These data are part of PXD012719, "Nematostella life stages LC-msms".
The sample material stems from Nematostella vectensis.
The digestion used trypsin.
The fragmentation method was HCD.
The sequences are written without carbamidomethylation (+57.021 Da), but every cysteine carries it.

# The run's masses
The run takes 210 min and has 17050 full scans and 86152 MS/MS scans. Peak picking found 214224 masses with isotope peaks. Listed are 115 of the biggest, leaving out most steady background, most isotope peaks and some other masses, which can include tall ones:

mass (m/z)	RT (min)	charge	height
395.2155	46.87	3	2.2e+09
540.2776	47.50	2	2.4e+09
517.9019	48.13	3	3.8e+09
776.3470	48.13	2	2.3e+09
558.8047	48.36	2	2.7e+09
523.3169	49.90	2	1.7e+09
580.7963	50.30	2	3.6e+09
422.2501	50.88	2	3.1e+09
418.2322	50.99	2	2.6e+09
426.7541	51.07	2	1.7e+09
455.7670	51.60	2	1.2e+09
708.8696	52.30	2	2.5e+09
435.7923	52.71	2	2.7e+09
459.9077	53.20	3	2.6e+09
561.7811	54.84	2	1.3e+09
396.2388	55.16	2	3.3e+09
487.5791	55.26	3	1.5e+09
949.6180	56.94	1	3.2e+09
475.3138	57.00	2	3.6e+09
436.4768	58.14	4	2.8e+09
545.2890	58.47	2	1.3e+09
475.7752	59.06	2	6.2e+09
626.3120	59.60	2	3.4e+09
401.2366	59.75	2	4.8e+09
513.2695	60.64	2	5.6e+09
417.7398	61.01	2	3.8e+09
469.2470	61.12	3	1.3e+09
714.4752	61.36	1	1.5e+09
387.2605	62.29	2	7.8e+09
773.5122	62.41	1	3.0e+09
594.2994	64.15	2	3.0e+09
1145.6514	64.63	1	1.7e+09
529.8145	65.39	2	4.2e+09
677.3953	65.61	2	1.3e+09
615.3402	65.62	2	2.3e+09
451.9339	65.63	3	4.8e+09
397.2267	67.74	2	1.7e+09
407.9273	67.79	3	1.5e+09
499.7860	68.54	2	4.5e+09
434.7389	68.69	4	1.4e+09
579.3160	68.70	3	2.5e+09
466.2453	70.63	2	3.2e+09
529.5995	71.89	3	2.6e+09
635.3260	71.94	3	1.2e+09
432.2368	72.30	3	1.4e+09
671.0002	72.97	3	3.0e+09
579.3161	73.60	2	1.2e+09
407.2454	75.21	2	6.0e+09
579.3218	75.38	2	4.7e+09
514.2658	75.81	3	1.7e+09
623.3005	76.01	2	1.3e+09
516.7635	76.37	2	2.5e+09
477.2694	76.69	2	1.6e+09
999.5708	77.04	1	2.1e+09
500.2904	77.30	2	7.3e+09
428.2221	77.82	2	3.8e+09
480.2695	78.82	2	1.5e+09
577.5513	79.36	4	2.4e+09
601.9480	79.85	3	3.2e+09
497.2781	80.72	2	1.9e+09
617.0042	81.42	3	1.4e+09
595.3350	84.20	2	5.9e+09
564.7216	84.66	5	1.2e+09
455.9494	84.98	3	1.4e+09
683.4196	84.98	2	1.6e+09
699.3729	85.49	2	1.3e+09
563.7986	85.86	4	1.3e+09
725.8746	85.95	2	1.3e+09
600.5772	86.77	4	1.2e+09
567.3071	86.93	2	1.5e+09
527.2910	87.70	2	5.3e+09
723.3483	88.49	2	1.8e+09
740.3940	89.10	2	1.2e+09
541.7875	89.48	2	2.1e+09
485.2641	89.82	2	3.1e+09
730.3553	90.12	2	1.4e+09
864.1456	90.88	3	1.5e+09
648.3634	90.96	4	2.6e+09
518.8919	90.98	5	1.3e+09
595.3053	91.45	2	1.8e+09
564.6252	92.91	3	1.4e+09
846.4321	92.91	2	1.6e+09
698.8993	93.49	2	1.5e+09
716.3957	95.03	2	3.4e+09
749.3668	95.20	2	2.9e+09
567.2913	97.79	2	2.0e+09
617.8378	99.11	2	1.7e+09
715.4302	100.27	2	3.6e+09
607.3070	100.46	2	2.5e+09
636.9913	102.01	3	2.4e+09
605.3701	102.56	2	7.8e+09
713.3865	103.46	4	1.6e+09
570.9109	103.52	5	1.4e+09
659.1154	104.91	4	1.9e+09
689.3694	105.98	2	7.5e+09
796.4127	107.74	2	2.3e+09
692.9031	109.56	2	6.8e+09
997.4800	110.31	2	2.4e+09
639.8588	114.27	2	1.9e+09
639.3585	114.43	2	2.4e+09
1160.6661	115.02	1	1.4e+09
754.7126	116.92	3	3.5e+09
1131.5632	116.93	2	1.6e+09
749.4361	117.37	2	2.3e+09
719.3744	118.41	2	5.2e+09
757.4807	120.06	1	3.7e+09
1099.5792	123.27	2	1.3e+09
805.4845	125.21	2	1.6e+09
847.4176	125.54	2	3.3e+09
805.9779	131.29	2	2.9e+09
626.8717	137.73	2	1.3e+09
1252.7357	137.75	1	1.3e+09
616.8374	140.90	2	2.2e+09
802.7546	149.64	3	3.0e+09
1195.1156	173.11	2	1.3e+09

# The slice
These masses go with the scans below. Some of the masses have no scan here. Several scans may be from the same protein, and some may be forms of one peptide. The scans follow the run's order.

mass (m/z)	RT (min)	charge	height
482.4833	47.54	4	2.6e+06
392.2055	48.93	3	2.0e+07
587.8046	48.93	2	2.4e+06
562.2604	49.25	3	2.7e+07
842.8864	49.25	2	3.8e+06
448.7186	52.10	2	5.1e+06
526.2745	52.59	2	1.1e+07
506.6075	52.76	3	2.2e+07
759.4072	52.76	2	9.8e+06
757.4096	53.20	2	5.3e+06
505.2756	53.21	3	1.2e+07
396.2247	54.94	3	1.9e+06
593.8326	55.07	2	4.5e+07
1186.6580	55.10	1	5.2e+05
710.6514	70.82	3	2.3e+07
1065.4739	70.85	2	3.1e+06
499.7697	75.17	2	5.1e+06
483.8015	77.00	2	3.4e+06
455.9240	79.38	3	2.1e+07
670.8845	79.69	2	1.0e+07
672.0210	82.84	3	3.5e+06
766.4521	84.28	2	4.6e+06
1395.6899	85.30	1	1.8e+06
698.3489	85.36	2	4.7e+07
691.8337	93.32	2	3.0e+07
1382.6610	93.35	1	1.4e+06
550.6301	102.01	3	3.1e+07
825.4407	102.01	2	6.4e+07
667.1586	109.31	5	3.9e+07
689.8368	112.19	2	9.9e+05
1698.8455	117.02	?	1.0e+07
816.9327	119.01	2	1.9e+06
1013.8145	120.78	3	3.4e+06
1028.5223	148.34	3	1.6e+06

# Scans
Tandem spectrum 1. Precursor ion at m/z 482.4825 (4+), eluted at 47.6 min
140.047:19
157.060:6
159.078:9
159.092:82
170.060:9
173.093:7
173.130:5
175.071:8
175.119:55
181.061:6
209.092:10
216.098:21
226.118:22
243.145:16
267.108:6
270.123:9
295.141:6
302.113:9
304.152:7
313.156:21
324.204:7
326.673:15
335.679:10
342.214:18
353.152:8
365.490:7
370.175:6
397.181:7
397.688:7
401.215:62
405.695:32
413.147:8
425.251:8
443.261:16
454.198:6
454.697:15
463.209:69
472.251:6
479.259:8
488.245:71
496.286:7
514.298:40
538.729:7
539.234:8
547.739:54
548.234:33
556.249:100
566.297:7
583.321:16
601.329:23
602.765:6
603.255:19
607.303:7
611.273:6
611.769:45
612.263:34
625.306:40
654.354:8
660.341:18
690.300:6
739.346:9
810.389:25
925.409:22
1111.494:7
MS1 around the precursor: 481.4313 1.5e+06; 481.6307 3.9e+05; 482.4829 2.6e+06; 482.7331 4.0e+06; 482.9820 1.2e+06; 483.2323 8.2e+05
Assignments:
* 175.119 = y1 +R
* 401.215 = y3 +PE
* 488.245 = y4 +S
* 625.306 = y5 +H
* 313.156 = y5²⁺
* 739.346 = y6 +N
* 370.175 = y6²⁺
* 810.389 = y7 +A
* 405.695 = y7²⁺
* 925.409 = y8 +D
* 463.209 = y8²⁺
* 1111.494 = y9 +W
* 556.249 = y9²⁺
* 243.145 = b2 +NK
* 342.214 = b3 +V
* 443.261 = b4 +T
* 514.298 = b5 +A
* 601.329 = b6 +S
* 607.303 = y5-H2O
* 304.152 = y5-H2O²⁺
* 397.181 = y7-NH3²⁺
* 454.198 = y8-H2O²⁺
* 454.697 = y8-NH3²⁺
* 547.739 = y9-NH3²⁺
* 611.273 = y10-H2O²⁺
* 611.769 = y10-NH3²⁺
* 226.118 = b2-NH3
* 324.204 = b3-H2O
* 425.251 = b4-H2O
* 496.286 = b5-H2O
* 583.321 = b6-H2O
* 335.679 = b7-H2O²⁺
* 157.060 = internal-SS-H2O
* 173.093 = internal-TA
* 175.071 = internal-SS
* 216.098 = internal-SQ
* 302.113 = internal-WD
* 159.092 = W immonium
Candidates, best first:
* NKVTASSQWDANHSPER 0.99

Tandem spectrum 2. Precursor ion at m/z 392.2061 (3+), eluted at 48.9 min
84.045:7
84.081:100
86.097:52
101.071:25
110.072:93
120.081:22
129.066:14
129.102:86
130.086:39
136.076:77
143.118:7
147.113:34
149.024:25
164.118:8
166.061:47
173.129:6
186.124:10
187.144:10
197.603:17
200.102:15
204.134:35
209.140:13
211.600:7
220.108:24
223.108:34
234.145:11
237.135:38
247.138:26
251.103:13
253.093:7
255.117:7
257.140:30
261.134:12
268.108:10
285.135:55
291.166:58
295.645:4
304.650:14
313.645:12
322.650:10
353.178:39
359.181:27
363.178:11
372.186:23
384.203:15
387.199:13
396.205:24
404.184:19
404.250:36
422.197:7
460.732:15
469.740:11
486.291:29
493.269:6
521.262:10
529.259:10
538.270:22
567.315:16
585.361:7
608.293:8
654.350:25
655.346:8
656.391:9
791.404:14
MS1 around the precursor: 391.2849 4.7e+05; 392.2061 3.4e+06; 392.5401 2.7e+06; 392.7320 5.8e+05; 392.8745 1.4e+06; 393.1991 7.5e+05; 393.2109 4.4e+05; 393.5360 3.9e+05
Assignments:
* 147.113 = y1 +K
* 204.134 = y2 +G
* 291.166 = y3 +S
* 404.250 = y4 +L
* 567.315 = y5 +Y
* 654.350 = y6 +S
* 791.404 = y7 +H
* 396.205 = y7²⁺
* 469.740 = y8²⁺ +F
* 538.270 = y9²⁺ +H
* 359.181 = y9³⁺
* 237.135 = b2 +VH
* 384.203 = b3 +F
* 521.262 = b4 +H
* 261.134 = b4²⁺
* 608.293 = b5 +S
* 304.650 = b5²⁺
* 129.102 = y1-H2O
* 130.086 = y1-NH3
* 186.124 = y2-H2O
* 387.199 = y7-H2O²⁺
* 460.732 = y8-H2O²⁺
* 529.259 = y9-H2O²⁺
* 295.645 = b5-H2O²⁺
* 209.140 = a2
* 493.269 = a4
* 223.108 = internal-SY-CO
* 251.103 = internal-SY
* 257.140 = internal-HF-CO
* 285.135 = internal-HF
* 422.197 = internal-HFH
* 84.081 = K-NH3 immonium
* 86.097 = L/I immonium
* 110.072 = H immonium
* 120.081 = F immonium
* 136.076 = Y immonium
Candidates, best first:
* VHFHSYLSGK 0.99

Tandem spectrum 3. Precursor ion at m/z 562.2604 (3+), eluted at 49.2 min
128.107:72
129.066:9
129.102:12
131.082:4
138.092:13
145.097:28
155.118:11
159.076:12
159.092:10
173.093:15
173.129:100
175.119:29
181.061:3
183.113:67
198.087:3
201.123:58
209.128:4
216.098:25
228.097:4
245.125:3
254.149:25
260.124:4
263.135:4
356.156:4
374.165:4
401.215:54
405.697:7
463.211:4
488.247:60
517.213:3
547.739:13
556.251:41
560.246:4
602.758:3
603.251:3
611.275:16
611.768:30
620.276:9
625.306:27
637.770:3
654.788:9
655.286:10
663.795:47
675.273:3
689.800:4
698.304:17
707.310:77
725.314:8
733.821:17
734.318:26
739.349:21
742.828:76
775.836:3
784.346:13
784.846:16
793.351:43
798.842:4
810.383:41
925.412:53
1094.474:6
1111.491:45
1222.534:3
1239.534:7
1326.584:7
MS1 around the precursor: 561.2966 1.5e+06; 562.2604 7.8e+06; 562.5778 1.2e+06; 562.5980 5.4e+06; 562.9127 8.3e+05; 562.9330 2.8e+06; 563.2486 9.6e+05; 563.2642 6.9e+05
Relative to scan 1, the neutral mass is about 242.14 Da lighter. The peaks in common include that scan's y5, y6, y7, y7²⁺, y8, y8²⁺, y9 and y9²⁺. Moved by the same mass: scan 1's b4 to 201.123 (b2 here).
Assignments:
* 175.119 = y1 +R
* 401.215 = y3 +PE
* 488.247 = y4 +S
* 625.306 = y5 +H
* 739.349 = y6 +N
* 810.383 = y7 +A
* 405.697 = y7²⁺
* 925.412 = y8 +D
* 463.211 = y8²⁺
* 1111.491 = y9 +W
* 556.251 = y9²⁺
* 620.276 = y10²⁺ +Q
* 1326.584 = y11 +S
* 663.795 = y11²⁺
* 707.310 = y12²⁺ +S
* 742.828 = y13²⁺ +A
* 793.351 = y14²⁺ +T
* 201.123 = b2 +VT
* 1094.474 = y9-NH3
* 547.739 = y9-NH3²⁺
* 1222.534 = y10-NH3
* 611.275 = y10-H2O²⁺
* 611.768 = y10-NH3²⁺
* 654.788 = y11-H2O²⁺
* 655.286 = y11-NH3²⁺
* 698.304 = y12-H2O²⁺
* 733.821 = y13-H2O²⁺
* 734.318 = y13-NH3²⁺
* 784.346 = y14-H2O²⁺
* 784.846 = y14-NH3²⁺
* 183.113 = b2-H2O
* 254.149 = b3-H2O
* 173.129 = a2
* 131.082 = internal-AS-CO
* 145.097 = internal-TA-CO
* 159.076 = internal-AS
* 173.093 = internal-TA
* 198.087 = internal-SQ-H2O
* 216.098 = internal-SQ
* 260.124 = internal-TAS
* 374.165 = internal-ASSQ
* 159.092 = W immonium
Candidates, best first:
* VTASSQWDANHSPER 0.99

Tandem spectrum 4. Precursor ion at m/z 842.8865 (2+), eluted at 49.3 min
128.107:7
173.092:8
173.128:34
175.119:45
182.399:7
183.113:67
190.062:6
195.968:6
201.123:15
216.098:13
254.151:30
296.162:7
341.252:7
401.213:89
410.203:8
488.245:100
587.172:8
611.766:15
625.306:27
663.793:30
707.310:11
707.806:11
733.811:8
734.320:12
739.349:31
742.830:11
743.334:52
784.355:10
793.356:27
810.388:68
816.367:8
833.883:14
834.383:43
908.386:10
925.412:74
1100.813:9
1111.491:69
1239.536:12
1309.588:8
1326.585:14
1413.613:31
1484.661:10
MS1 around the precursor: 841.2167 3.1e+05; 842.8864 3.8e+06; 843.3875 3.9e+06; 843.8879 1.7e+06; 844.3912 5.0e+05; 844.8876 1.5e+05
Same neutral mass as scan 3, at another charge and at about the same time. Recurring here: that scan's y7, y8, y9, y11, y11²⁺, y12²⁺, y13²⁺ and y14²⁺.
Assignments:
* 175.119 = y1 +R
* 401.213 = y3 +PE
* 488.245 = y4 +S
* 625.306 = y5 +H
* 739.349 = y6 +N
* 810.388 = y7 +A
* 925.412 = y8 +D
* 1111.491 = y9 +W
* 1239.536 = y10 +Q
* 1326.585 = y11 +S
* 663.793 = y11²⁺
* 1413.613 = y12 +S
* 707.310 = y12²⁺
* 1484.661 = y13 +A
* 742.830 = y13²⁺
* 793.356 = y14²⁺ +T
* 201.123 = b2 +VT
* 908.386 = y8-NH3
* 611.766 = y10-NH3²⁺
* 734.320 = y13-NH3²⁺
* 784.355 = y14-H2O²⁺
* 183.113 = b2-H2O
* 254.151 = b3-H2O
* 743.334 = b7-NH3
* 173.128 = a2
* 833.883 = precursor-H2O²⁺
* 834.383 = precursor-NH3²⁺
* 173.092 = internal-TA
* 216.098 = internal-SQ
* 707.806 = y12²⁺ iso1
Candidates, best first:
* VTASSQWDANHSPER 0.99

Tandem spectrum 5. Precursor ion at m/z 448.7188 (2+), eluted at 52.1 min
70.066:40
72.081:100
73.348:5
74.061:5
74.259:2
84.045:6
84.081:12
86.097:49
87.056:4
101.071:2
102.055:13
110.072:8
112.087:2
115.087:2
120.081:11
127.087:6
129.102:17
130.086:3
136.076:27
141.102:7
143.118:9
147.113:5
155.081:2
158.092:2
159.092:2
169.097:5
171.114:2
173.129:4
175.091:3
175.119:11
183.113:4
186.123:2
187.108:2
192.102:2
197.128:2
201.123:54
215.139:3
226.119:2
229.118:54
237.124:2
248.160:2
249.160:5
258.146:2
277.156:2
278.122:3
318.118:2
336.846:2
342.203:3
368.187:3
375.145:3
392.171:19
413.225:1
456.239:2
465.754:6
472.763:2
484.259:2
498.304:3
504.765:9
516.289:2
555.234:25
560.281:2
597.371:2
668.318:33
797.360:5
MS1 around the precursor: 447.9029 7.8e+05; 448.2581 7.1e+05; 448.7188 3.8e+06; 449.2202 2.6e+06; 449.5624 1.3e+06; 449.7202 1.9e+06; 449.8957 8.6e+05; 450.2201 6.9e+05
Assignments:
* 175.119 = y1 +R
* 392.171 = y3 +GC
* 555.234 = y4 +Y
* 278.122 = y4²⁺
* 668.318 = y5 +L
* 797.360 = y6 +E
* 229.118 = b2 +VE
* 342.203 = b3 +L
* 158.092 = y1-NH3
* 375.145 = y3-NH3
* 201.123 = a2
* 249.160 = internal-LY-CO
* 277.156 = internal-LY
* 72.081 = V immonium
* 84.045 = E-H2O immonium
* 86.097 = L/I immonium
* 102.055 = E immonium
* 112.087 = R-NH3 immonium
* 136.076 = Y immonium
Candidates, best first:
* VELYGCR 0.99

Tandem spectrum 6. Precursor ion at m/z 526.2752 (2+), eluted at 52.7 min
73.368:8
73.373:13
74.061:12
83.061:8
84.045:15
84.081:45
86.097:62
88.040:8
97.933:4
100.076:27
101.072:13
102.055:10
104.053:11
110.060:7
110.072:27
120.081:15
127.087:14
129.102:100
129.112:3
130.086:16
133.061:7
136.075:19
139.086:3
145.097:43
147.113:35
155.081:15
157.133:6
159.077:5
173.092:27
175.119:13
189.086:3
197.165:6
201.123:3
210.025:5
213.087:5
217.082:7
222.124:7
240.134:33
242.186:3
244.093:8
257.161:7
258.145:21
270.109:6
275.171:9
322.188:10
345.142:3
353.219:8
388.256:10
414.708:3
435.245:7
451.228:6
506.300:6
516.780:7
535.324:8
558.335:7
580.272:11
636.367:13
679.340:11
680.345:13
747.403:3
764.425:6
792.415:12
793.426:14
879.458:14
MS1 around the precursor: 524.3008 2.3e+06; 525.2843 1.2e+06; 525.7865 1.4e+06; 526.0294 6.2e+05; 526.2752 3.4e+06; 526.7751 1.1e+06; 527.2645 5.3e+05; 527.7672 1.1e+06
Assignments:
* 147.113 = y1 +K
* 275.171 = y2 +Q
* 388.256 = y3 +L
* 535.324 = y4 +F
* 636.367 = y5 +T
* 764.425 = y6 +Q
* 879.458 = y7 +D
* 173.092 = b2 +AT
* 129.102 = y1-H2O
* 130.086 = y1-NH3
* 257.161 = y2-H2O
* 258.145 = y2-NH3
* 747.403 = y6-NH3
* 155.081 = b2-H2O
* 270.109 = b3-H2O
* 145.097 = a2
* 345.142 = internal-TDQ
* 74.061 = T immonium
* 84.045 = Q-NH3 immonium
* 84.081 = K-NH3 immonium
* 86.097 = L/I immonium
* 88.040 = D immonium
* 101.072 = Q immonium
* 120.081 = F immonium
Candidates, best first:
* ATDQTFLQK 0.99

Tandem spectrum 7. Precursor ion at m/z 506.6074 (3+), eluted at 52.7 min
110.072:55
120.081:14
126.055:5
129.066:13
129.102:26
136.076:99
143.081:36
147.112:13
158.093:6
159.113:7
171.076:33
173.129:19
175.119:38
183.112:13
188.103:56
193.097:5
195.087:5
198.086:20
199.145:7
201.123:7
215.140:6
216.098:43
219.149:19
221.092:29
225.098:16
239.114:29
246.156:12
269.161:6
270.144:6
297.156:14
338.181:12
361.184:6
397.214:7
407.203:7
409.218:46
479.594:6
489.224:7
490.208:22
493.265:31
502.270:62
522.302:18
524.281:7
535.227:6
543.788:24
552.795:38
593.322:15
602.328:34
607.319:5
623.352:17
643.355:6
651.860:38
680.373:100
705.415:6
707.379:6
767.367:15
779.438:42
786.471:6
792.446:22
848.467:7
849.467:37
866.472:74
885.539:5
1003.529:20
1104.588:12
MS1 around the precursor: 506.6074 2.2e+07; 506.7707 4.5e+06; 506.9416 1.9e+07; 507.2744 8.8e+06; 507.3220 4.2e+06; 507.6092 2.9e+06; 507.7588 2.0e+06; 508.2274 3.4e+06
Assignments:
* 175.119 = y1 +R
* 246.156 = y2 +A
* 409.218 = y3 +Y
* 522.302 = y4 +I
* 623.352 = y5 +T
* 680.373 = y6 +G
* 779.438 = y7 +V
* 866.472 = y8 +S
* 1003.529 = y9 +H
* 502.270 = y9²⁺
* 1104.588 = y10 +T
* 552.795 = y10²⁺
* 602.328 = y11²⁺ +V
* 651.860 = y12²⁺ +V
* 216.098 = b2 +NT
* 158.093 = y1-NH3
* 848.467 = y8-H2O
* 493.265 = y9-H2O²⁺
* 543.788 = y10-H2O²⁺
* 593.322 = y11-H2O²⁺
* 643.355 = y12-NH3²⁺
* 198.086 = b2-H2O
* 297.156 = b3-H2O
* 397.214 = b4-NH3
* 361.184 = b7-H2O²⁺
* 188.103 = a2
* 173.129 = internal-TV-CO
* 183.112 = internal-TV-H2O
* 199.145 = internal-VV
* 201.123 = internal-TV
* 215.140 = internal-TI
* 225.098 = internal-HS
* 239.114 = internal-TH
* 338.181 = internal-VTH
* 110.072 = H immonium
* 136.076 = Y immonium
Candidates, best first:
* NTVVTHSVGTIYAR 0.99

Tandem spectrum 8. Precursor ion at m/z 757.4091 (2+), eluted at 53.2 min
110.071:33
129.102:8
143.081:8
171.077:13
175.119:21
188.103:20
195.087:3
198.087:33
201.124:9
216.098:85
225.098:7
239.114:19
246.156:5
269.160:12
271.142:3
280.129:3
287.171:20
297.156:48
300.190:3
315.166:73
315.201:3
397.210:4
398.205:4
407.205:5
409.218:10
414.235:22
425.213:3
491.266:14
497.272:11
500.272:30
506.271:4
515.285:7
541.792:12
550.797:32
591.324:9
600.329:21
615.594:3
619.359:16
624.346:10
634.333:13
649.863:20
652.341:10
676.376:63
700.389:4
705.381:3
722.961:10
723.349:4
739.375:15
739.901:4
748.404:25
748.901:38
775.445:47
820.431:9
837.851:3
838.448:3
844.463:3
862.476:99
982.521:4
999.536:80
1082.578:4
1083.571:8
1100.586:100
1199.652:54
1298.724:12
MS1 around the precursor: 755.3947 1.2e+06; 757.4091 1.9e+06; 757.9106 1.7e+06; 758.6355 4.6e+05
Assignments:
* 175.119 = y1 +R
* 246.156 = y2 +A
* 409.218 = y3 +Y
* 619.359 = y5 +PI
* 676.376 = y6 +G
* 775.445 = y7 +V
* 862.476 = y8 +S
* 999.536 = y9 +H
* 500.272 = y9²⁺
* 1100.586 = y10 +T
* 550.797 = y10²⁺
* 1199.652 = y11 +V
* 600.329 = y11²⁺
* 1298.724 = y12 +V
* 649.863 = y12²⁺
* 700.389 = y13²⁺ +T
* 216.098 = b2 +NT
* 315.166 = b3 +V
* 414.235 = b4 +V
* 515.285 = b5 +T
* 652.341 = b6 +H
* 739.375 = b7 +S
* 838.448 = b8 +V
* 844.463 = y8-H2O
* 491.266 = y9-H2O²⁺
* 1082.578 = y10-H2O
* 541.792 = y10-H2O²⁺
* 591.324 = y11-H2O²⁺
* 198.087 = b2-H2O
* 297.156 = b3-H2O
* 397.210 = b4-NH3
* 497.272 = b5-H2O
* 634.333 = b6-H2O
* 820.431 = b8-H2O
* 188.103 = a2
* 287.171 = a3
* 624.346 = a6
* 748.404 = precursor-H2O²⁺
* 748.901 = precursor-NH3²⁺
* 201.124 = internal-TV
* 225.098 = internal-HS
* 239.114 = internal-TH
* 300.190 = internal-TVV
* 425.213 = internal-VTHS
* 110.071 = H immonium
Candidates, best first:
* NTVVTHSVGPIYAR 0.99

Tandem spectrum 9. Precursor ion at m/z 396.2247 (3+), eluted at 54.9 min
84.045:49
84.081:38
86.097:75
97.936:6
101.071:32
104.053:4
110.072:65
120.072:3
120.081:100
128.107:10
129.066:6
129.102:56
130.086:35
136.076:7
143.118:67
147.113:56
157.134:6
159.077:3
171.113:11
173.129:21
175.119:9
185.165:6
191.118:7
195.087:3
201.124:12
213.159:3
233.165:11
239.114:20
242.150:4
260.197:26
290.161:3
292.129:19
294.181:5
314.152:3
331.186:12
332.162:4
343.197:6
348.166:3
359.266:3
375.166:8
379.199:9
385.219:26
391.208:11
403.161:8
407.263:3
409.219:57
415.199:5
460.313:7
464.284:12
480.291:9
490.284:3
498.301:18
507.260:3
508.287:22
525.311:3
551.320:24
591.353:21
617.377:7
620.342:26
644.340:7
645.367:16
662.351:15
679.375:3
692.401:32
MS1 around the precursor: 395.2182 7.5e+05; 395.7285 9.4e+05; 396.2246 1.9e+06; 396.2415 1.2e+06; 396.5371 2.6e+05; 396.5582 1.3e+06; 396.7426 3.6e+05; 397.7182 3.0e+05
Assignments:
* 147.113 = y1 +K
* 260.197 = y2 +I
* 407.263 = y3 +F
* 464.284 = y4 +G
* 551.320 = y5 +S
* 679.375 = y6 +Q
* 239.114 = b2 +HT
* 409.219 = b4 +LG
* 508.287 = b5 +V
* 129.102 = y1-H2O
* 130.086 = y1-NH3
* 662.351 = y6-NH3
* 331.186 = y6-H2O²⁺
* 391.208 = b4-H2O
* 480.291 = a5
* 143.118 = internal-LG-CO
* 171.113 = internal-LG
* 292.129 = internal-SGF
* 84.045 = Q-NH3 immonium
* 84.081 = K-NH3 immonium
* 86.097 = L/I immonium
* 101.071 = Q immonium
* 110.072 = H immonium
* 120.081 = F immonium
Candidates, best first:
* HTLGVQSGFIK 0.99
Likely interfering peptide: VTMTVLK, 2+, precursor 396.24. Ions: b2 201.124, b3 332.162, y3 359.266, y4 460.313, y5 591.353, b6 645.367, y6 692.401

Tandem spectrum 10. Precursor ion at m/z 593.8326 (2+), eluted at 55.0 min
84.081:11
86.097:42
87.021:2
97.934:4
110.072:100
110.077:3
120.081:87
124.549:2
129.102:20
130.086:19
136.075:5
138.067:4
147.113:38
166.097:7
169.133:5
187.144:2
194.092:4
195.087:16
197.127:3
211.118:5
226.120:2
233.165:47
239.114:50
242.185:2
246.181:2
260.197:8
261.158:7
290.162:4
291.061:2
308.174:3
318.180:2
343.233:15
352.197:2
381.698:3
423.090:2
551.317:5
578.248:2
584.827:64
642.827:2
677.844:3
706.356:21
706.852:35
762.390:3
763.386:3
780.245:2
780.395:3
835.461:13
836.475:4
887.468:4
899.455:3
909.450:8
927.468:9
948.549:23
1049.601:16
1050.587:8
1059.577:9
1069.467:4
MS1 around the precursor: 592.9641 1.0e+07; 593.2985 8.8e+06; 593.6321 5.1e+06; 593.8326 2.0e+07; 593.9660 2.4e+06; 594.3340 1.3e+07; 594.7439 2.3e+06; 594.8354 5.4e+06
Same neutral mass as scan 9, at another charge and at about the same time. Shared peaks include scan 9's b2, y1, y2 and y5.
Assignments:
* 147.113 = y1 +K
* 260.197 = y2 +I
* 551.317 = y5 +SGF
* 835.461 = y8 +GVQ
* 948.549 = y9 +L
* 1049.601 = y10 +T
* 239.114 = b2 +HT
* 352.197 = b3 +L
* 780.395 = b8
* 927.468 = b9 +F
* 129.102 = y1-H2O
* 130.086 = y1-NH3
* 242.185 = y2-H2O
* 706.356 = b7-NH3
* 762.390 = b8-H2O
* 381.698 = b8-H2O²⁺
* 909.450 = b9-H2O
* 211.118 = a2
* 584.827 = precursor-H2O²⁺
* 233.165 = internal-FI-CO
* 261.158 = internal-FI
* 318.180 = internal-GFI
* 84.081 = K-NH3 immonium
* 86.097 = L/I immonium
* 110.072 = H immonium
* 120.081 = F immonium
Candidates, best first:
* HTLGVQSGFIK 0.99

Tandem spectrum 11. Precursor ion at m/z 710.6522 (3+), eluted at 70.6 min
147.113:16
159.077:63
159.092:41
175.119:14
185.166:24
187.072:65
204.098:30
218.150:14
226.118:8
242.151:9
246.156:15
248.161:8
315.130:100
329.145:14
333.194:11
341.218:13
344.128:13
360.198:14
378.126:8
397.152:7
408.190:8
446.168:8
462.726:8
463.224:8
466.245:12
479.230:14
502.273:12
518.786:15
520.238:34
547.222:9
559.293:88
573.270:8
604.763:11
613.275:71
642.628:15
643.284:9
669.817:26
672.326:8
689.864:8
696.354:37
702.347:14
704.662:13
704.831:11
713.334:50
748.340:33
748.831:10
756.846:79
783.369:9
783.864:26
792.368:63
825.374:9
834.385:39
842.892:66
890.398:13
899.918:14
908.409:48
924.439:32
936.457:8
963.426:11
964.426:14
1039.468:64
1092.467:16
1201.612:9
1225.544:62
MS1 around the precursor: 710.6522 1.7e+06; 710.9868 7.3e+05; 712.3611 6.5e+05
Assignments:
* 175.119 = y1 +R
* 246.156 = y2 +A
* 360.198 = y3 +N
* 502.273 = y5 +AA
* 559.293 = y6 +G
* 696.354 = y7 +H
* 924.439 = y9 +NN
* 462.726 = y9²⁺
* 1039.468 = y10 +D
* 520.238 = y10²⁺
* 1225.544 = y11 +W
* 613.275 = y11²⁺
* 669.817 = y12²⁺ +I
* 713.334 = y13²⁺ +S
* 756.846 = y14²⁺ +S
* 792.368 = y15²⁺ +A
* 842.892 = y16²⁺ +T
* 908.409 = y17²⁺ +M
* 187.072 = b2 +DA
* 315.130 = b3 +Q
* 446.168 = b4 +M
* 547.222 = b5 +T
* 604.763 = y11-NH3²⁺
* 748.340 = y14-NH3²⁺
* 783.369 = y15-H2O²⁺
* 783.864 = y15-NH3²⁺
* 834.385 = y16-NH3²⁺
* 963.426 = y18-H2O²⁺
* 159.077 = a2
* 159.092 = W immonium
* 463.224 = y9²⁺ iso1
Candidates, best first:
* DAQMTASSIWDNNHGAANAR 0.99

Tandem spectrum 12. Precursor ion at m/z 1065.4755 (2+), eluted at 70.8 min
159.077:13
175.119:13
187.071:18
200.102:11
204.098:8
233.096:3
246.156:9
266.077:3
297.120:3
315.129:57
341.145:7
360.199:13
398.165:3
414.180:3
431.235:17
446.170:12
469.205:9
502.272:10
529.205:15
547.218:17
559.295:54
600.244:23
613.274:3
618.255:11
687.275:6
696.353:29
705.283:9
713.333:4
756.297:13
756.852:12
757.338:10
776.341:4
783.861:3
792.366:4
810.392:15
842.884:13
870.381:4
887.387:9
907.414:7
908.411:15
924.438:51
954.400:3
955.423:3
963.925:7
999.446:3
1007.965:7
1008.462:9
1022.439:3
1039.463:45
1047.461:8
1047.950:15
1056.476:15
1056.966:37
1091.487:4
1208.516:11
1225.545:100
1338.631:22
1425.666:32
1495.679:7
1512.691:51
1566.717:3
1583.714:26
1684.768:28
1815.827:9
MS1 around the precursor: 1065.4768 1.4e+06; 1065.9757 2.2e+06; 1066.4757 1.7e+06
The same neutral mass as scan 11, at another charge and at about the same time. Recurring here: that scan's y10, y11, y11²⁺, y13²⁺, y14²⁺, y15²⁺, y16²⁺ and y17²⁺.
Assignments:
* 175.119 = y1 +R
* 246.156 = y2 +A
* 360.199 = y3 +N
* 431.235 = y4 +A
* 502.272 = y5 +A
* 559.295 = y6 +G
* 696.353 = y7 +H
* 810.392 = y8 +N
* 924.438 = y9 +N
* 1039.463 = y10 +D
* 1225.545 = y11 +W
* 613.274 = y11²⁺
* 1338.631 = y12 +I
* 1425.666 = y13 +S
* 713.333 = y13²⁺
* 1512.691 = y14 +S
* 756.852 = y14²⁺
* 1583.714 = y15 +A
* 792.366 = y15²⁺
* 1684.768 = y16 +T
* 842.884 = y16²⁺
* 1815.827 = y17 +M
* 908.411 = y17²⁺
* 1007.965 = y19²⁺ +AQ
* 187.071 = b2 +DA
* 315.129 = b3 +Q
* 446.170 = b4 +M
* 547.218 = b5 +T
* 618.255 = b6 +A
* 705.283 = b7 +S
* 1091.487 = b10 +SIW
* 907.414 = y9-NH3
* 1022.439 = y10-NH3
* 1208.516 = y11-NH3
* 1495.679 = y14-NH3
* 1566.717 = y15-NH3
* 783.861 = y15-NH3²⁺
* 963.925 = y18-NH3²⁺
* 999.446 = y19-NH3²⁺
* 297.120 = b3-H2O
* 529.205 = b5-H2O
* 600.244 = b6-H2O
* 687.275 = b7-H2O
* 887.387 = b9-H2O
* 159.077 = a2
* 1056.476 = precursor-H2O²⁺
* 1056.966 = precursor-NH3²⁺
* 200.102 = internal-AQ
* 233.096 = internal-MT
* 1008.462 = y19²⁺ iso1
Candidates, best first:
* DAQMTASSIWDNNHGAANAR 0.99

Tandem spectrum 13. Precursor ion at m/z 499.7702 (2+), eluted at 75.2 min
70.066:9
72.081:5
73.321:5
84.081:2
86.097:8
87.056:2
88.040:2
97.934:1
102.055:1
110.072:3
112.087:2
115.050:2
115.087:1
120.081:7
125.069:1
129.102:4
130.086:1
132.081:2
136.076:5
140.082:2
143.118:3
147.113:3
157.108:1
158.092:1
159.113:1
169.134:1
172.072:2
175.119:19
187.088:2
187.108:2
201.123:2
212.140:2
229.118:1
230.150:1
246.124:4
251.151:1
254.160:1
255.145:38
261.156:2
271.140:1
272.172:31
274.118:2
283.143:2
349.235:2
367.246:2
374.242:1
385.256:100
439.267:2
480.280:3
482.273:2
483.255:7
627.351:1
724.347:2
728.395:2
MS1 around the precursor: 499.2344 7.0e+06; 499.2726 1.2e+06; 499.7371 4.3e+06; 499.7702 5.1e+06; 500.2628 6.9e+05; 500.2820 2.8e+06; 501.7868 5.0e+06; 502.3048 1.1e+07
Assignments:
* 147.113 = y1 +K
* 480.280 = y4 +YGL
* 627.351 = y5 +F
* 728.395 = y6 +T
* 172.072 = b2 +NG
* 271.140 = b3 +V
* 129.102 = y1-H2O
* 130.086 = y1-NH3
* 87.056 = a1
* 72.081 = V immonium
* 84.081 = K-NH3 immonium
* 86.097 = L/I immonium
* 120.081 = F immonium
* 136.076 = Y immonium
Candidates, best first:
* NGVTFYGLK 0.90

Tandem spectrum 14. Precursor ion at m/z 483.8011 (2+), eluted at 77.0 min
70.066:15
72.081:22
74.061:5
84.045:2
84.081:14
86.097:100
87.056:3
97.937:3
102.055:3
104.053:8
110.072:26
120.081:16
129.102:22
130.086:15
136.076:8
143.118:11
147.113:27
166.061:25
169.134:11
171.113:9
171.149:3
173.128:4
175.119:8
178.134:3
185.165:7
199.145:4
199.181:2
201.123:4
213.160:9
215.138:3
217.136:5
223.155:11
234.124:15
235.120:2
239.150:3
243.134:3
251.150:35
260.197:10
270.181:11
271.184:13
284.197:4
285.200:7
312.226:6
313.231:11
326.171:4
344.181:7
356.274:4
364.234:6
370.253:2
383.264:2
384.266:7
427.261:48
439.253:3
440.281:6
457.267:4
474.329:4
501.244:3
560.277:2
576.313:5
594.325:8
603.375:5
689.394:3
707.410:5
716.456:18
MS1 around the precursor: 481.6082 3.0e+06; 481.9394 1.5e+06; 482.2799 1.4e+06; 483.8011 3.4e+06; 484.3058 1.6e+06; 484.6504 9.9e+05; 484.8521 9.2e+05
Assignments:
* 147.113 = y1 +K
* 260.197 = y2 +L
* 344.181 = b3 +TEL
* 457.267 = b4 +L
* 594.325 = b5 +H
* 707.410 = b6 +L
* 129.102 = y1-H2O
* 130.086 = y1-NH3
* 326.171 = b3-H2O
* 439.253 = b4-H2O
* 576.313 = b5-H2O
* 689.394 = b6-H2O
* 74.061 = a1
* 364.234 = internal-LLH
* 84.045 = E-H2O immonium
* 84.081 = K-NH3 immonium
* 86.097 = L/I immonium
* 102.055 = E immonium
* 110.072 = H immonium
Candidates, best first:
* TELLHLLK 0.70

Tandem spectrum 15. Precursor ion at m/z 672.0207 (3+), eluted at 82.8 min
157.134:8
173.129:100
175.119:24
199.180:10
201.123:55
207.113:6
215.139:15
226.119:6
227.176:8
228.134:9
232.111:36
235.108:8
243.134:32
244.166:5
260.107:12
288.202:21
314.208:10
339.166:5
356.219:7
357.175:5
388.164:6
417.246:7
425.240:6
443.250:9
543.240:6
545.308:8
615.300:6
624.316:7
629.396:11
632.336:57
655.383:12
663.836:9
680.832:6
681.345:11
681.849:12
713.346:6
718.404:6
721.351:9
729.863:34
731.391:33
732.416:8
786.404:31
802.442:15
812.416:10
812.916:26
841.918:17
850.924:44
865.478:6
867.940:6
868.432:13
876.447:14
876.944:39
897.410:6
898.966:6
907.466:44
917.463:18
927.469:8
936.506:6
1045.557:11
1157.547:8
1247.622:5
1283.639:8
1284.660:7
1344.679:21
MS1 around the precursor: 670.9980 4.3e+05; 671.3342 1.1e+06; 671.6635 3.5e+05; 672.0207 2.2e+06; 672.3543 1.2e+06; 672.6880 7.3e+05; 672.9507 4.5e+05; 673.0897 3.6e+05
Assignments:
* 175.119 = y1 +R
* 288.202 = y2 +I
* 417.246 = y3 +E
* 545.308 = y4 +Q
* 632.336 = y5 +S
* 802.442 = y7 +AV
* 917.463 = y8 +D
* 1045.557 = y9 +K
* 1247.622 = y11 +SD
* 624.316 = y11²⁺
* 1344.679 = y12 +P
* 729.863 = y13²⁺ +N
* 786.404 = y14²⁺ +L
* 850.924 = y15²⁺ +E
* 907.466 = y16²⁺ +I
* 201.123 = b2 +SL
* 314.208 = b3 +I
* 443.250 = b4 +E
* 1283.639 = b12
* 663.836 = y12-H2O²⁺
* 721.351 = y13-NH3²⁺
* 841.918 = y15-H2O²⁺
* 425.240 = b4-H2O
* 173.129 = a2
* 199.180 = internal-LI-CO
* 215.139 = internal-IE-CO
* 227.176 = internal-LI
* 228.134 = internal-LN
* 243.134 = internal-IE
* 339.166 = internal-ELN-H2O
* 356.219 = internal-LIE
* 357.175 = internal-ELN
* 543.240 = internal-PSDKD
Candidates, best first:
* SLIELNPSDKDAVSQEIR 0.99

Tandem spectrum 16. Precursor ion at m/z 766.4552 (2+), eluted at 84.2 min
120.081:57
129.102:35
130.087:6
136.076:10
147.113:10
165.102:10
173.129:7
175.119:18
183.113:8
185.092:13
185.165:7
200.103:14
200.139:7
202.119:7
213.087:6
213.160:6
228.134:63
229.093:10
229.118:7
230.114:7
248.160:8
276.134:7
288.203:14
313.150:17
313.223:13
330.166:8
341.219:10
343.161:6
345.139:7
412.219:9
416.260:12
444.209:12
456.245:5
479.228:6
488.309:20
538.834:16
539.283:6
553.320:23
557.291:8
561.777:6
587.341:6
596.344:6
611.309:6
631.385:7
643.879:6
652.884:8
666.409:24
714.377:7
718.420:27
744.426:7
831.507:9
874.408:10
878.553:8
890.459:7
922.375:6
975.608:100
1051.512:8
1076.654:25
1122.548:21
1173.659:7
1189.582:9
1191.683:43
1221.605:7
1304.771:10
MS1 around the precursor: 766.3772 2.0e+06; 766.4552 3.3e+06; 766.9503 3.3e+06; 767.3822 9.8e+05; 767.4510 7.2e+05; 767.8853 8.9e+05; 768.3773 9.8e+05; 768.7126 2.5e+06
Assignments:
* 175.119 = y1 +R
* 288.203 = y2 +L
* 416.260 = y3 +Q
* 553.320 = y4 +H
* 666.409 = y5 +I
* 878.553 = y7 +LV
* 975.608 = y8 +P
* 488.309 = y8²⁺
* 1076.654 = y9 +T
* 538.834 = y9²⁺
* 1191.683 = y10 +D
* 596.344 = y10²⁺
* 1304.771 = y11 +I
* 652.884 = y11²⁺
* 228.134 = b3 +AGV
* 341.219 = b4 +I
* 456.245 = b5 +D
* 557.291 = b6 +T
* 1173.659 = y10-H2O
* 587.341 = y10-H2O²⁺
* 643.879 = y11-H2O²⁺
* 539.283 = b6-H2O
* 200.139 = a3
* 313.223 = a4
* 185.165 = internal-VI-CO
* 213.160 = internal-VI
* 229.118 = internal-ID
* 330.166 = internal-IDT
Candidates, best first:
* AGVIDTPLVIHQLR 0.90

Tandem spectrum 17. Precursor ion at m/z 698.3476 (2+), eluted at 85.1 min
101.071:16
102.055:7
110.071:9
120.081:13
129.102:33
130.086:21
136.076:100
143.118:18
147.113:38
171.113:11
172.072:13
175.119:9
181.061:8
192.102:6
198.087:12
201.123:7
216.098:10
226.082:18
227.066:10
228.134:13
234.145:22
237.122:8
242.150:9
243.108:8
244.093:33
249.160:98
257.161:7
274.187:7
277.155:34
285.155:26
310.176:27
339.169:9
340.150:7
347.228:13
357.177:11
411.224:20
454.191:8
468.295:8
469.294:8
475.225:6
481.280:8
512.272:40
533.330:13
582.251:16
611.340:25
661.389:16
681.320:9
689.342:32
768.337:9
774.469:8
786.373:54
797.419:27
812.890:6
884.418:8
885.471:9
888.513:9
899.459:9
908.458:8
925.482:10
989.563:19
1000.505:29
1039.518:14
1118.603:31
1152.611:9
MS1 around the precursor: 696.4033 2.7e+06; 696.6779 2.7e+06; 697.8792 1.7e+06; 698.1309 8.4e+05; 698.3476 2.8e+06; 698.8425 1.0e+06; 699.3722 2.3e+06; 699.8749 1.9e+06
Assignments:
* 147.113 = y1 +K
* 310.176 = y2 +Y
* 411.224 = y3 +T
* 512.272 = y4 +T
* 611.340 = y5 +V
* 797.419 = y6 +W
* 925.482 = y7 +Q
* 1039.518 = y8 +N
* 1152.611 = y9 +L
* 244.093 = b2 +QD
* 357.177 = b3 +L
* 884.418 = b7
* 129.102 = y1-H2O
* 130.086 = y1-NH3
* 908.458 = y7-NH3
* 226.082 = b2-H2O
* 227.066 = b2-NH3
* 339.169 = b3-H2O
* 340.150 = b3-NH3
* 454.191 = b4-NH3
* 582.251 = b5-NH3
* 768.337 = b6-NH3
* 101.071 = a1
* 216.098 = a2
* 689.342 = precursor-H2O²⁺
* 201.123 = internal-VT
* 228.134 = internal-LN
* 243.108 = internal-NQ
* 136.076 = Y immonium
Candidates, best first:
* QDLNQWVTTYK 0.99

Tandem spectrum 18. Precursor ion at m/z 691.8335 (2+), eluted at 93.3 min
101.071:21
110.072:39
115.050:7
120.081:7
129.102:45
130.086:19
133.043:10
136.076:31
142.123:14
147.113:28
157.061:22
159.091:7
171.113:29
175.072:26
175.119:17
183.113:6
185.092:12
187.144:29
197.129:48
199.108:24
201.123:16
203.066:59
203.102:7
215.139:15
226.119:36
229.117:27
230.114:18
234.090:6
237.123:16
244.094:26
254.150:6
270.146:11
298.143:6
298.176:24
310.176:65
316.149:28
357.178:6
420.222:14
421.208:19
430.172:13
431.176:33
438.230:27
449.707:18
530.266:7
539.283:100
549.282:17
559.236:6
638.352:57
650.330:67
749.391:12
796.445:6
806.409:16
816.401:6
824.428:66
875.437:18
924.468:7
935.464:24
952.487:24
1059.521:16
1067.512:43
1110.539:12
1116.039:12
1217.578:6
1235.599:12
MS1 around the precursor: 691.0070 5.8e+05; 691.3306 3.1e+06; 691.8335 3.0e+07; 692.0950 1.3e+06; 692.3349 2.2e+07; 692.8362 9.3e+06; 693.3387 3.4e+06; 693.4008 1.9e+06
Assignments:
* 147.113 = y1 +K
* 310.176 = y2 +Y
* 438.230 = y3 +Q
* 539.283 = y4 +T
* 638.352 = y5 +V
* 824.428 = y6 +W
* 952.487 = y7 +Q
* 1067.512 = y8 +D
* 203.066 = b2 +SD
* 316.149 = b3 +L
* 431.176 = b4 +D
* 559.236 = b5 +Q
* 129.102 = y1-H2O
* 130.086 = y1-NH3
* 420.222 = y3-H2O
* 421.208 = y3-NH3
* 806.409 = y6-H2O
* 935.464 = y7-NH3
* 298.143 = b3-H2O
* 175.072 = a2
* 183.113 = internal-VT-H2O
* 201.123 = internal-VT
* 229.117 = internal-DL
* 230.114 = internal-TQ
* 244.094 = internal-DQ
* 357.178 = internal-LDQ
* 430.172 = internal-DQW
* 101.071 = Q immonium
* 136.076 = Y immonium
* 159.091 = W immonium
Candidates, best first:
* SDLDQWVTQYK 0.99

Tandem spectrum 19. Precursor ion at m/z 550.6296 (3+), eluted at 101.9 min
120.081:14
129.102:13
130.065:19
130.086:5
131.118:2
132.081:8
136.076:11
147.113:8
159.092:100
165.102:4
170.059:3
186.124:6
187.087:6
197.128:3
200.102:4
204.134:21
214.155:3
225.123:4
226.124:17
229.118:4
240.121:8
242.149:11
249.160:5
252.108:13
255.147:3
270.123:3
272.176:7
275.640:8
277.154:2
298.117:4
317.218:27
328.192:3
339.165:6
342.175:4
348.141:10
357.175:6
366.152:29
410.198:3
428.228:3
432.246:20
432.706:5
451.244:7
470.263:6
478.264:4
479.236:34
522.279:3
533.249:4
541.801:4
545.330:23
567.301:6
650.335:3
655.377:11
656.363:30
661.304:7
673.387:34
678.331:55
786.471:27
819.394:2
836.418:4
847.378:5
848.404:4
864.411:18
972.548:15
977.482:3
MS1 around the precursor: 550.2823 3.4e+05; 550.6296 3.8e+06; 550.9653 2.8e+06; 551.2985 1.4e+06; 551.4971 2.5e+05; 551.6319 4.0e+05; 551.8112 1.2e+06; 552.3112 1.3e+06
Assignments:
* 147.113 = y1 +K
* 204.134 = y2 +G
* 317.218 = y3 +L
* 432.246 = y4 +D
* 545.330 = y5 +I
* 673.387 = y6 +Q
* 786.471 = y7 +L
* 972.548 = y8 +W
* 252.108 = b2 +HN
* 366.152 = b3 +N
* 479.236 = b4 +I
* 240.121 = b4²⁺
* 275.640 = b5²⁺ +A
* 678.331 = b6 +Q
* 864.411 = b7 +W
* 432.706 = b7²⁺
* 129.102 = y1-H2O
* 130.086 = y1-NH3
* 186.124 = y2-H2O
* 655.377 = y6-H2O
* 656.363 = y6-NH3
* 328.192 = y6-H2O²⁺
* 478.264 = y8-NH3²⁺
* 541.801 = y9-H2O²⁺
* 348.141 = b3-H2O
* 533.249 = b5-NH3
* 661.304 = b6-NH3
* 847.378 = b7-NH3
* 451.244 = a4
* 650.335 = a6
* 836.418 = a7
* 200.102 = internal-AQ
* 214.155 = internal-LQ-CO
* 229.118 = internal-ID
* 242.149 = internal-LQ
* 342.175 = internal-NNI
* 357.175 = internal-QID
* 428.228 = internal-QWL
* 470.263 = internal-LQID
* 159.092 = W immonium
Candidates, best first:
* HNNIAQWLQIDLGK 0.99

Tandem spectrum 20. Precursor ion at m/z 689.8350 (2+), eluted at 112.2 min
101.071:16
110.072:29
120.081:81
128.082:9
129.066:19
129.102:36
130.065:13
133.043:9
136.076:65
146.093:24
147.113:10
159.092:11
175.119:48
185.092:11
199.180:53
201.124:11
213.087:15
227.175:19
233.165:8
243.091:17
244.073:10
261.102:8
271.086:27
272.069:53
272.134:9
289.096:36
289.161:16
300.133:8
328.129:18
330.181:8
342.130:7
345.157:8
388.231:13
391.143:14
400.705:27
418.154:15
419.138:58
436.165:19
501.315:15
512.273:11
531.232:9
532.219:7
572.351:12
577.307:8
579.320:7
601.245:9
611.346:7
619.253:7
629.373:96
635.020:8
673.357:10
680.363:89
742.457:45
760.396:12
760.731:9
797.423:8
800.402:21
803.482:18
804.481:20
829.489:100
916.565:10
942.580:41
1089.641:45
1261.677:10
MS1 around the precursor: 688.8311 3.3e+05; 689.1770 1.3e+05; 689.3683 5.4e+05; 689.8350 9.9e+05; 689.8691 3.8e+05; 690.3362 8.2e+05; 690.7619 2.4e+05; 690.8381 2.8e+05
Compared with scan 17, this peptide measures about 17.03 Da lighter. Recurring here: scan 17's y1, y4, y5 and y6.
Assignments:
* 147.113 = y1 +K
* 512.273 = y4 +TTY
* 611.346 = y5 +V
* 797.423 = y6 +W
* 129.102 = y1-H2O
* 101.071 = Q immonium
* 136.076 = Y immonium
* 159.092 = W immonium
Candidates, best first:
* [-17.0265]-QDLNQWVTTYK 0.90

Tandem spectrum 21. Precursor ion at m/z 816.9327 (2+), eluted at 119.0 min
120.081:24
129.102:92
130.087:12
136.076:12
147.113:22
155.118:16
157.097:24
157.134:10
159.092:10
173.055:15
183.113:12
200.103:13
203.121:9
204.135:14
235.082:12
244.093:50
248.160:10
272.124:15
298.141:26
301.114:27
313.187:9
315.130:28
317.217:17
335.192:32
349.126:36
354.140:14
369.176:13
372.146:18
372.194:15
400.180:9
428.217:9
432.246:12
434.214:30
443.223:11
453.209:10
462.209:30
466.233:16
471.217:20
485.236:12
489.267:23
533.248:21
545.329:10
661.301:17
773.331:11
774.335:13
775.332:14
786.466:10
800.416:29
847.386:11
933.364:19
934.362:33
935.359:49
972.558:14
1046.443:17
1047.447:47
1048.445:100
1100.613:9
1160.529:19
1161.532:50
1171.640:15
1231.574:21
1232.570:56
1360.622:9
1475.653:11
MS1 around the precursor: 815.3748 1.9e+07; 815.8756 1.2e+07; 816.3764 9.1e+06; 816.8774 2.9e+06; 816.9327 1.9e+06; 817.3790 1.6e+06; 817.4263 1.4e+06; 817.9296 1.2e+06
Relative to scan 19, this peptide measures about 17.02 Da lighter. Shared peaks include scan 19's y1, y2, y3, y4, y5, y7 and y8. Shifted by that mass: that scan's b4 to 462.209, b6 to 661.301, b7 to 847.386.
Assignments:
* 147.113 = y1 +K
* 204.135 = y2 +G
* 317.217 = y3 +L
* 432.246 = y4 +D
* 545.329 = y5 +I
* 786.466 = y7 +LQ
* 972.558 = y8 +W
* 1100.613 = y9 +Q
* 1171.640 = y10 +A
* 235.082 = b2 +HN[-17.0265]
* 349.126 = b3 +N
* 462.209 = b4 +I
* 533.248 = b5 +A
* 661.301 = b6 +Q
* 847.386 = b7 +W
* 129.102 = y1-H2O
* 130.087 = y1-NH3
* 434.214 = a4
* 159.092 = W immonium
Candidates, best first:
* HN[-17.0265]NIAQWLQIDLGK 0.50
* HNN[-17.0265]IAQWLQIDLGK 0.20

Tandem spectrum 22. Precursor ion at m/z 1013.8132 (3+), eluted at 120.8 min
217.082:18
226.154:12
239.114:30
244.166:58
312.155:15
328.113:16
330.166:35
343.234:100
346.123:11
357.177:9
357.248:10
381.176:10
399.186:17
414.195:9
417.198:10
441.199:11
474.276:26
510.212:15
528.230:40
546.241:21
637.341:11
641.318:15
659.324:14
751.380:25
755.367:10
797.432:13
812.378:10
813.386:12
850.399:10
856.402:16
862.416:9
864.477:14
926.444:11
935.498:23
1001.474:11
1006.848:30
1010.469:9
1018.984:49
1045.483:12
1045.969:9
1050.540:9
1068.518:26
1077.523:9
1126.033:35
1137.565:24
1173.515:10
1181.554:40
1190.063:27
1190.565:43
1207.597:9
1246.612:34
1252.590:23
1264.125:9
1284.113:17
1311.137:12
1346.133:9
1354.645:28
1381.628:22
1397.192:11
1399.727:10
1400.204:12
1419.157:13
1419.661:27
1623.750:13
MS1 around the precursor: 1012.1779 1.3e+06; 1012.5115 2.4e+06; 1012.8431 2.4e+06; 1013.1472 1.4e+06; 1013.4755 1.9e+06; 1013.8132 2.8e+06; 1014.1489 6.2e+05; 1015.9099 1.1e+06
Assignments:
* 343.234 = y3 +PVK
* 474.276 = y4 +M
* 637.341 = y5 +Y
* 751.380 = y6 +N
* 864.477 = y7 +I
* 935.498 = y8 +A
* 1050.540 = y9 +D
* 1137.565 = y10 +S
* 1252.590 = y11 +D
* 1381.628 = y12 +E
* 755.367 = y13²⁺ +K
* 1623.750 = y14 +N
* 812.378 = y14²⁺
* 926.444 = y16²⁺ +EV
* 1018.984 = y18²⁺ +GQ
* 1068.518 = y19²⁺ +V
* 1126.033 = y20²⁺ +D
* 1190.063 = y21²⁺ +Q
* 1246.612 = y22²⁺ +I
* 1311.137 = y23²⁺ +E
* 1354.645 = y24²⁺ +S
* 1419.157 = y25²⁺ +E
* 330.166 = b3 +SLE
* 417.198 = b4 +S
* 546.241 = b5 +E
* 659.324 = b6 +I
* 1001.474 = b9 +QDV
* 1010.469 = y18-NH3²⁺
* 1181.554 = y21-NH3²⁺
* 1346.133 = y24-NH3²⁺
* 312.155 = b3-H2O
* 399.186 = b4-H2O
* 528.230 = b5-H2O
* 641.318 = b6-H2O
* 217.082 = internal-ES
* 328.113 = internal-ESE-H2O
* 346.123 = internal-ESE
* 357.177 = internal-IQD
* 1190.565 = y21²⁺ iso1
* 1419.661 = y25²⁺ iso1
Candidates, best first:
* SLESEIQDVGQEVNKEDSDAINYMPVK with an M+2 precursor 0.95

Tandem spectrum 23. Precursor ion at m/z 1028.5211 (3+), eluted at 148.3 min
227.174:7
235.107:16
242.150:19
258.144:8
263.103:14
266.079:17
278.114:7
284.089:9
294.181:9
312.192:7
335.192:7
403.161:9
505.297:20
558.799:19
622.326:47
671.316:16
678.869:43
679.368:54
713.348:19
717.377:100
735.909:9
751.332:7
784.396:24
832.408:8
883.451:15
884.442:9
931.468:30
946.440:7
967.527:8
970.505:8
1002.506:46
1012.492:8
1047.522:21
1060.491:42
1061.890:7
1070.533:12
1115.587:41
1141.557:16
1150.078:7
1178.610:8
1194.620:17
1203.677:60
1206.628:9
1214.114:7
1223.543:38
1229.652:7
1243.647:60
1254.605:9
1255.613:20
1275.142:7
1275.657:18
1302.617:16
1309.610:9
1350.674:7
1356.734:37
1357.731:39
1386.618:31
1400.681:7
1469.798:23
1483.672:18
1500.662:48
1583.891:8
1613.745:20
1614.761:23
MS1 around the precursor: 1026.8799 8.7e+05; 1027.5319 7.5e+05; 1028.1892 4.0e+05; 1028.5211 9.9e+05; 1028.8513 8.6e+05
Assignments: none
Candidates, best first: unknown

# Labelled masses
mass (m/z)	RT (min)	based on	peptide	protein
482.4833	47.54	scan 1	NKVTASSQWDANHSPER	F5/8 type C domain-containing protein (A7RP38)
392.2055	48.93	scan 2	VHFHSYLSGK	F5/8 type C domain-containing protein (A7RP38)
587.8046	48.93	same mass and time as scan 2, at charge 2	VHFHSYLSGK	F5/8 type C domain-containing protein (A7RP38)
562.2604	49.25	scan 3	VTASSQWDANHSPER	F5/8 type C domain-containing protein (A7RP38)
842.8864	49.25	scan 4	VTASSQWDANHSPER	F5/8 type C domain-containing protein (A7RP38)
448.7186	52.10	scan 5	VELYGCR	F5/8 type C domain-containing protein (A7RP38)
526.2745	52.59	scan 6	ATDQTFLQK	Myosin motor domain-containing protein (A7RUF9)
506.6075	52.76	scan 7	NTVVTHSVGTIYAR	F5/8 type C domain-containing protein (A7RP38)
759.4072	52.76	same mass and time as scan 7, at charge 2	NTVVTHSVGTIYAR	F5/8 type C domain-containing protein (A7RP38)
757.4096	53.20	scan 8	NTVVTHSVGPIYAR	F5/8 type C domain-containing protein (A7RP38)
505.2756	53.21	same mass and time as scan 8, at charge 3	NTVVTHSVGPIYAR	F5/8 type C domain-containing protein (A7RP38)
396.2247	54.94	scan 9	HTLGVQSGFIK	F5/8 type C domain-containing protein (A7RP38)
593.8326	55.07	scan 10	HTLGVQSGFIK	F5/8 type C domain-containing protein (A7RP38)
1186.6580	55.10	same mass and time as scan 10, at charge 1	HTLGVQSGFIK	F5/8 type C domain-containing protein (A7RP38)
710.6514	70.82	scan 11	DAQMTASSIWDNNHGAANAR	F5/8 type C domain-containing protein (A7RP38)
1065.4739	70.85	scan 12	DAQMTASSIWDNNHGAANAR	F5/8 type C domain-containing protein (A7RP38)
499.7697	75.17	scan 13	NGVTFYGLK	Uncharacterized protein (A7RM62)
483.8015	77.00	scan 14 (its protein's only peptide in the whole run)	TELLHLLK (uncertain)	CDK5 regulatory subunit-associated protein 3 (A7S1A2), if the peptide is right (rests on one peptide)
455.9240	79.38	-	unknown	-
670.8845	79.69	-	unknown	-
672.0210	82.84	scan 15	SLIELNPSDKDAVSQEIR	Uncharacterized protein (A7T734)
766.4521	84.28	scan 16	AGVIDTPLVIHQLR	Myosin motor domain-containing protein (A7RUF9)
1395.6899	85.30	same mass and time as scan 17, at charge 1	QDLNQWVTTYK	F5/8 type C domain-containing protein (A7RP38)
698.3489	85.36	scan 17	QDLNQWVTTYK	F5/8 type C domain-containing protein (A7RP38)
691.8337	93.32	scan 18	SDLDQWVTQYK	F5/8 type C domain-containing protein (A7RP38)
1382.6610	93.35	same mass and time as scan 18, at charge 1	SDLDQWVTQYK	F5/8 type C domain-containing protein (A7RP38)
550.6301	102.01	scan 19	HNNIAQWLQIDLGK	F5/8 type C domain-containing protein (A7RP38)
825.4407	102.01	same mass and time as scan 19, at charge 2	HNNIAQWLQIDLGK	F5/8 type C domain-containing protein (A7RP38)
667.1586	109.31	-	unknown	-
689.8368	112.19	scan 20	[-17.0265]-QDLNQWVTTYK	F5/8 type C domain-containing protein (A7RP38)
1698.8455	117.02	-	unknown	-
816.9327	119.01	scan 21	HN[-17.0265]NIAQWLQIDLGK (uncertain)	F5/8 type C domain-containing protein (A7RP38), if the peptide is right
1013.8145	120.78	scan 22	SLESEIQDVGQEVNKEDSDAINYMPVK with an M+2 precursor	Uncharacterized protein (A7T734)
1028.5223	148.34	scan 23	unknown	-

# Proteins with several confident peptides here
- Scans 1, 2, 3, 4, 5, 7, 8, 9, 10, 11, 12, 17, 18, 19 and 20: 11 peptides of F5/8 type C domain-containing protein (NEMVEDRAFT_v1g239698, A7RP38). These scans cover residues 90-103, 120-126, 146-160, 179-192, 205-215, 223-232, 291-321, 364-374, 398-411 and 452-468 of its 762 residues. Scan 21 may belong here too.
- Scans 6 and 16: 2 peptides of Myosin motor domain-containing protein (NEMVEDRAFT_v1g4553, A7RUF9). These scans cover residues 18-26 and 150-163 of its 168 residues.
- Scans 15 and 22: 2 peptides of Uncharacterized protein (NEMVEDRAFT_v1g223229, A7T734). These scans cover residues 235-261 and 568-585 of its 1046 residues.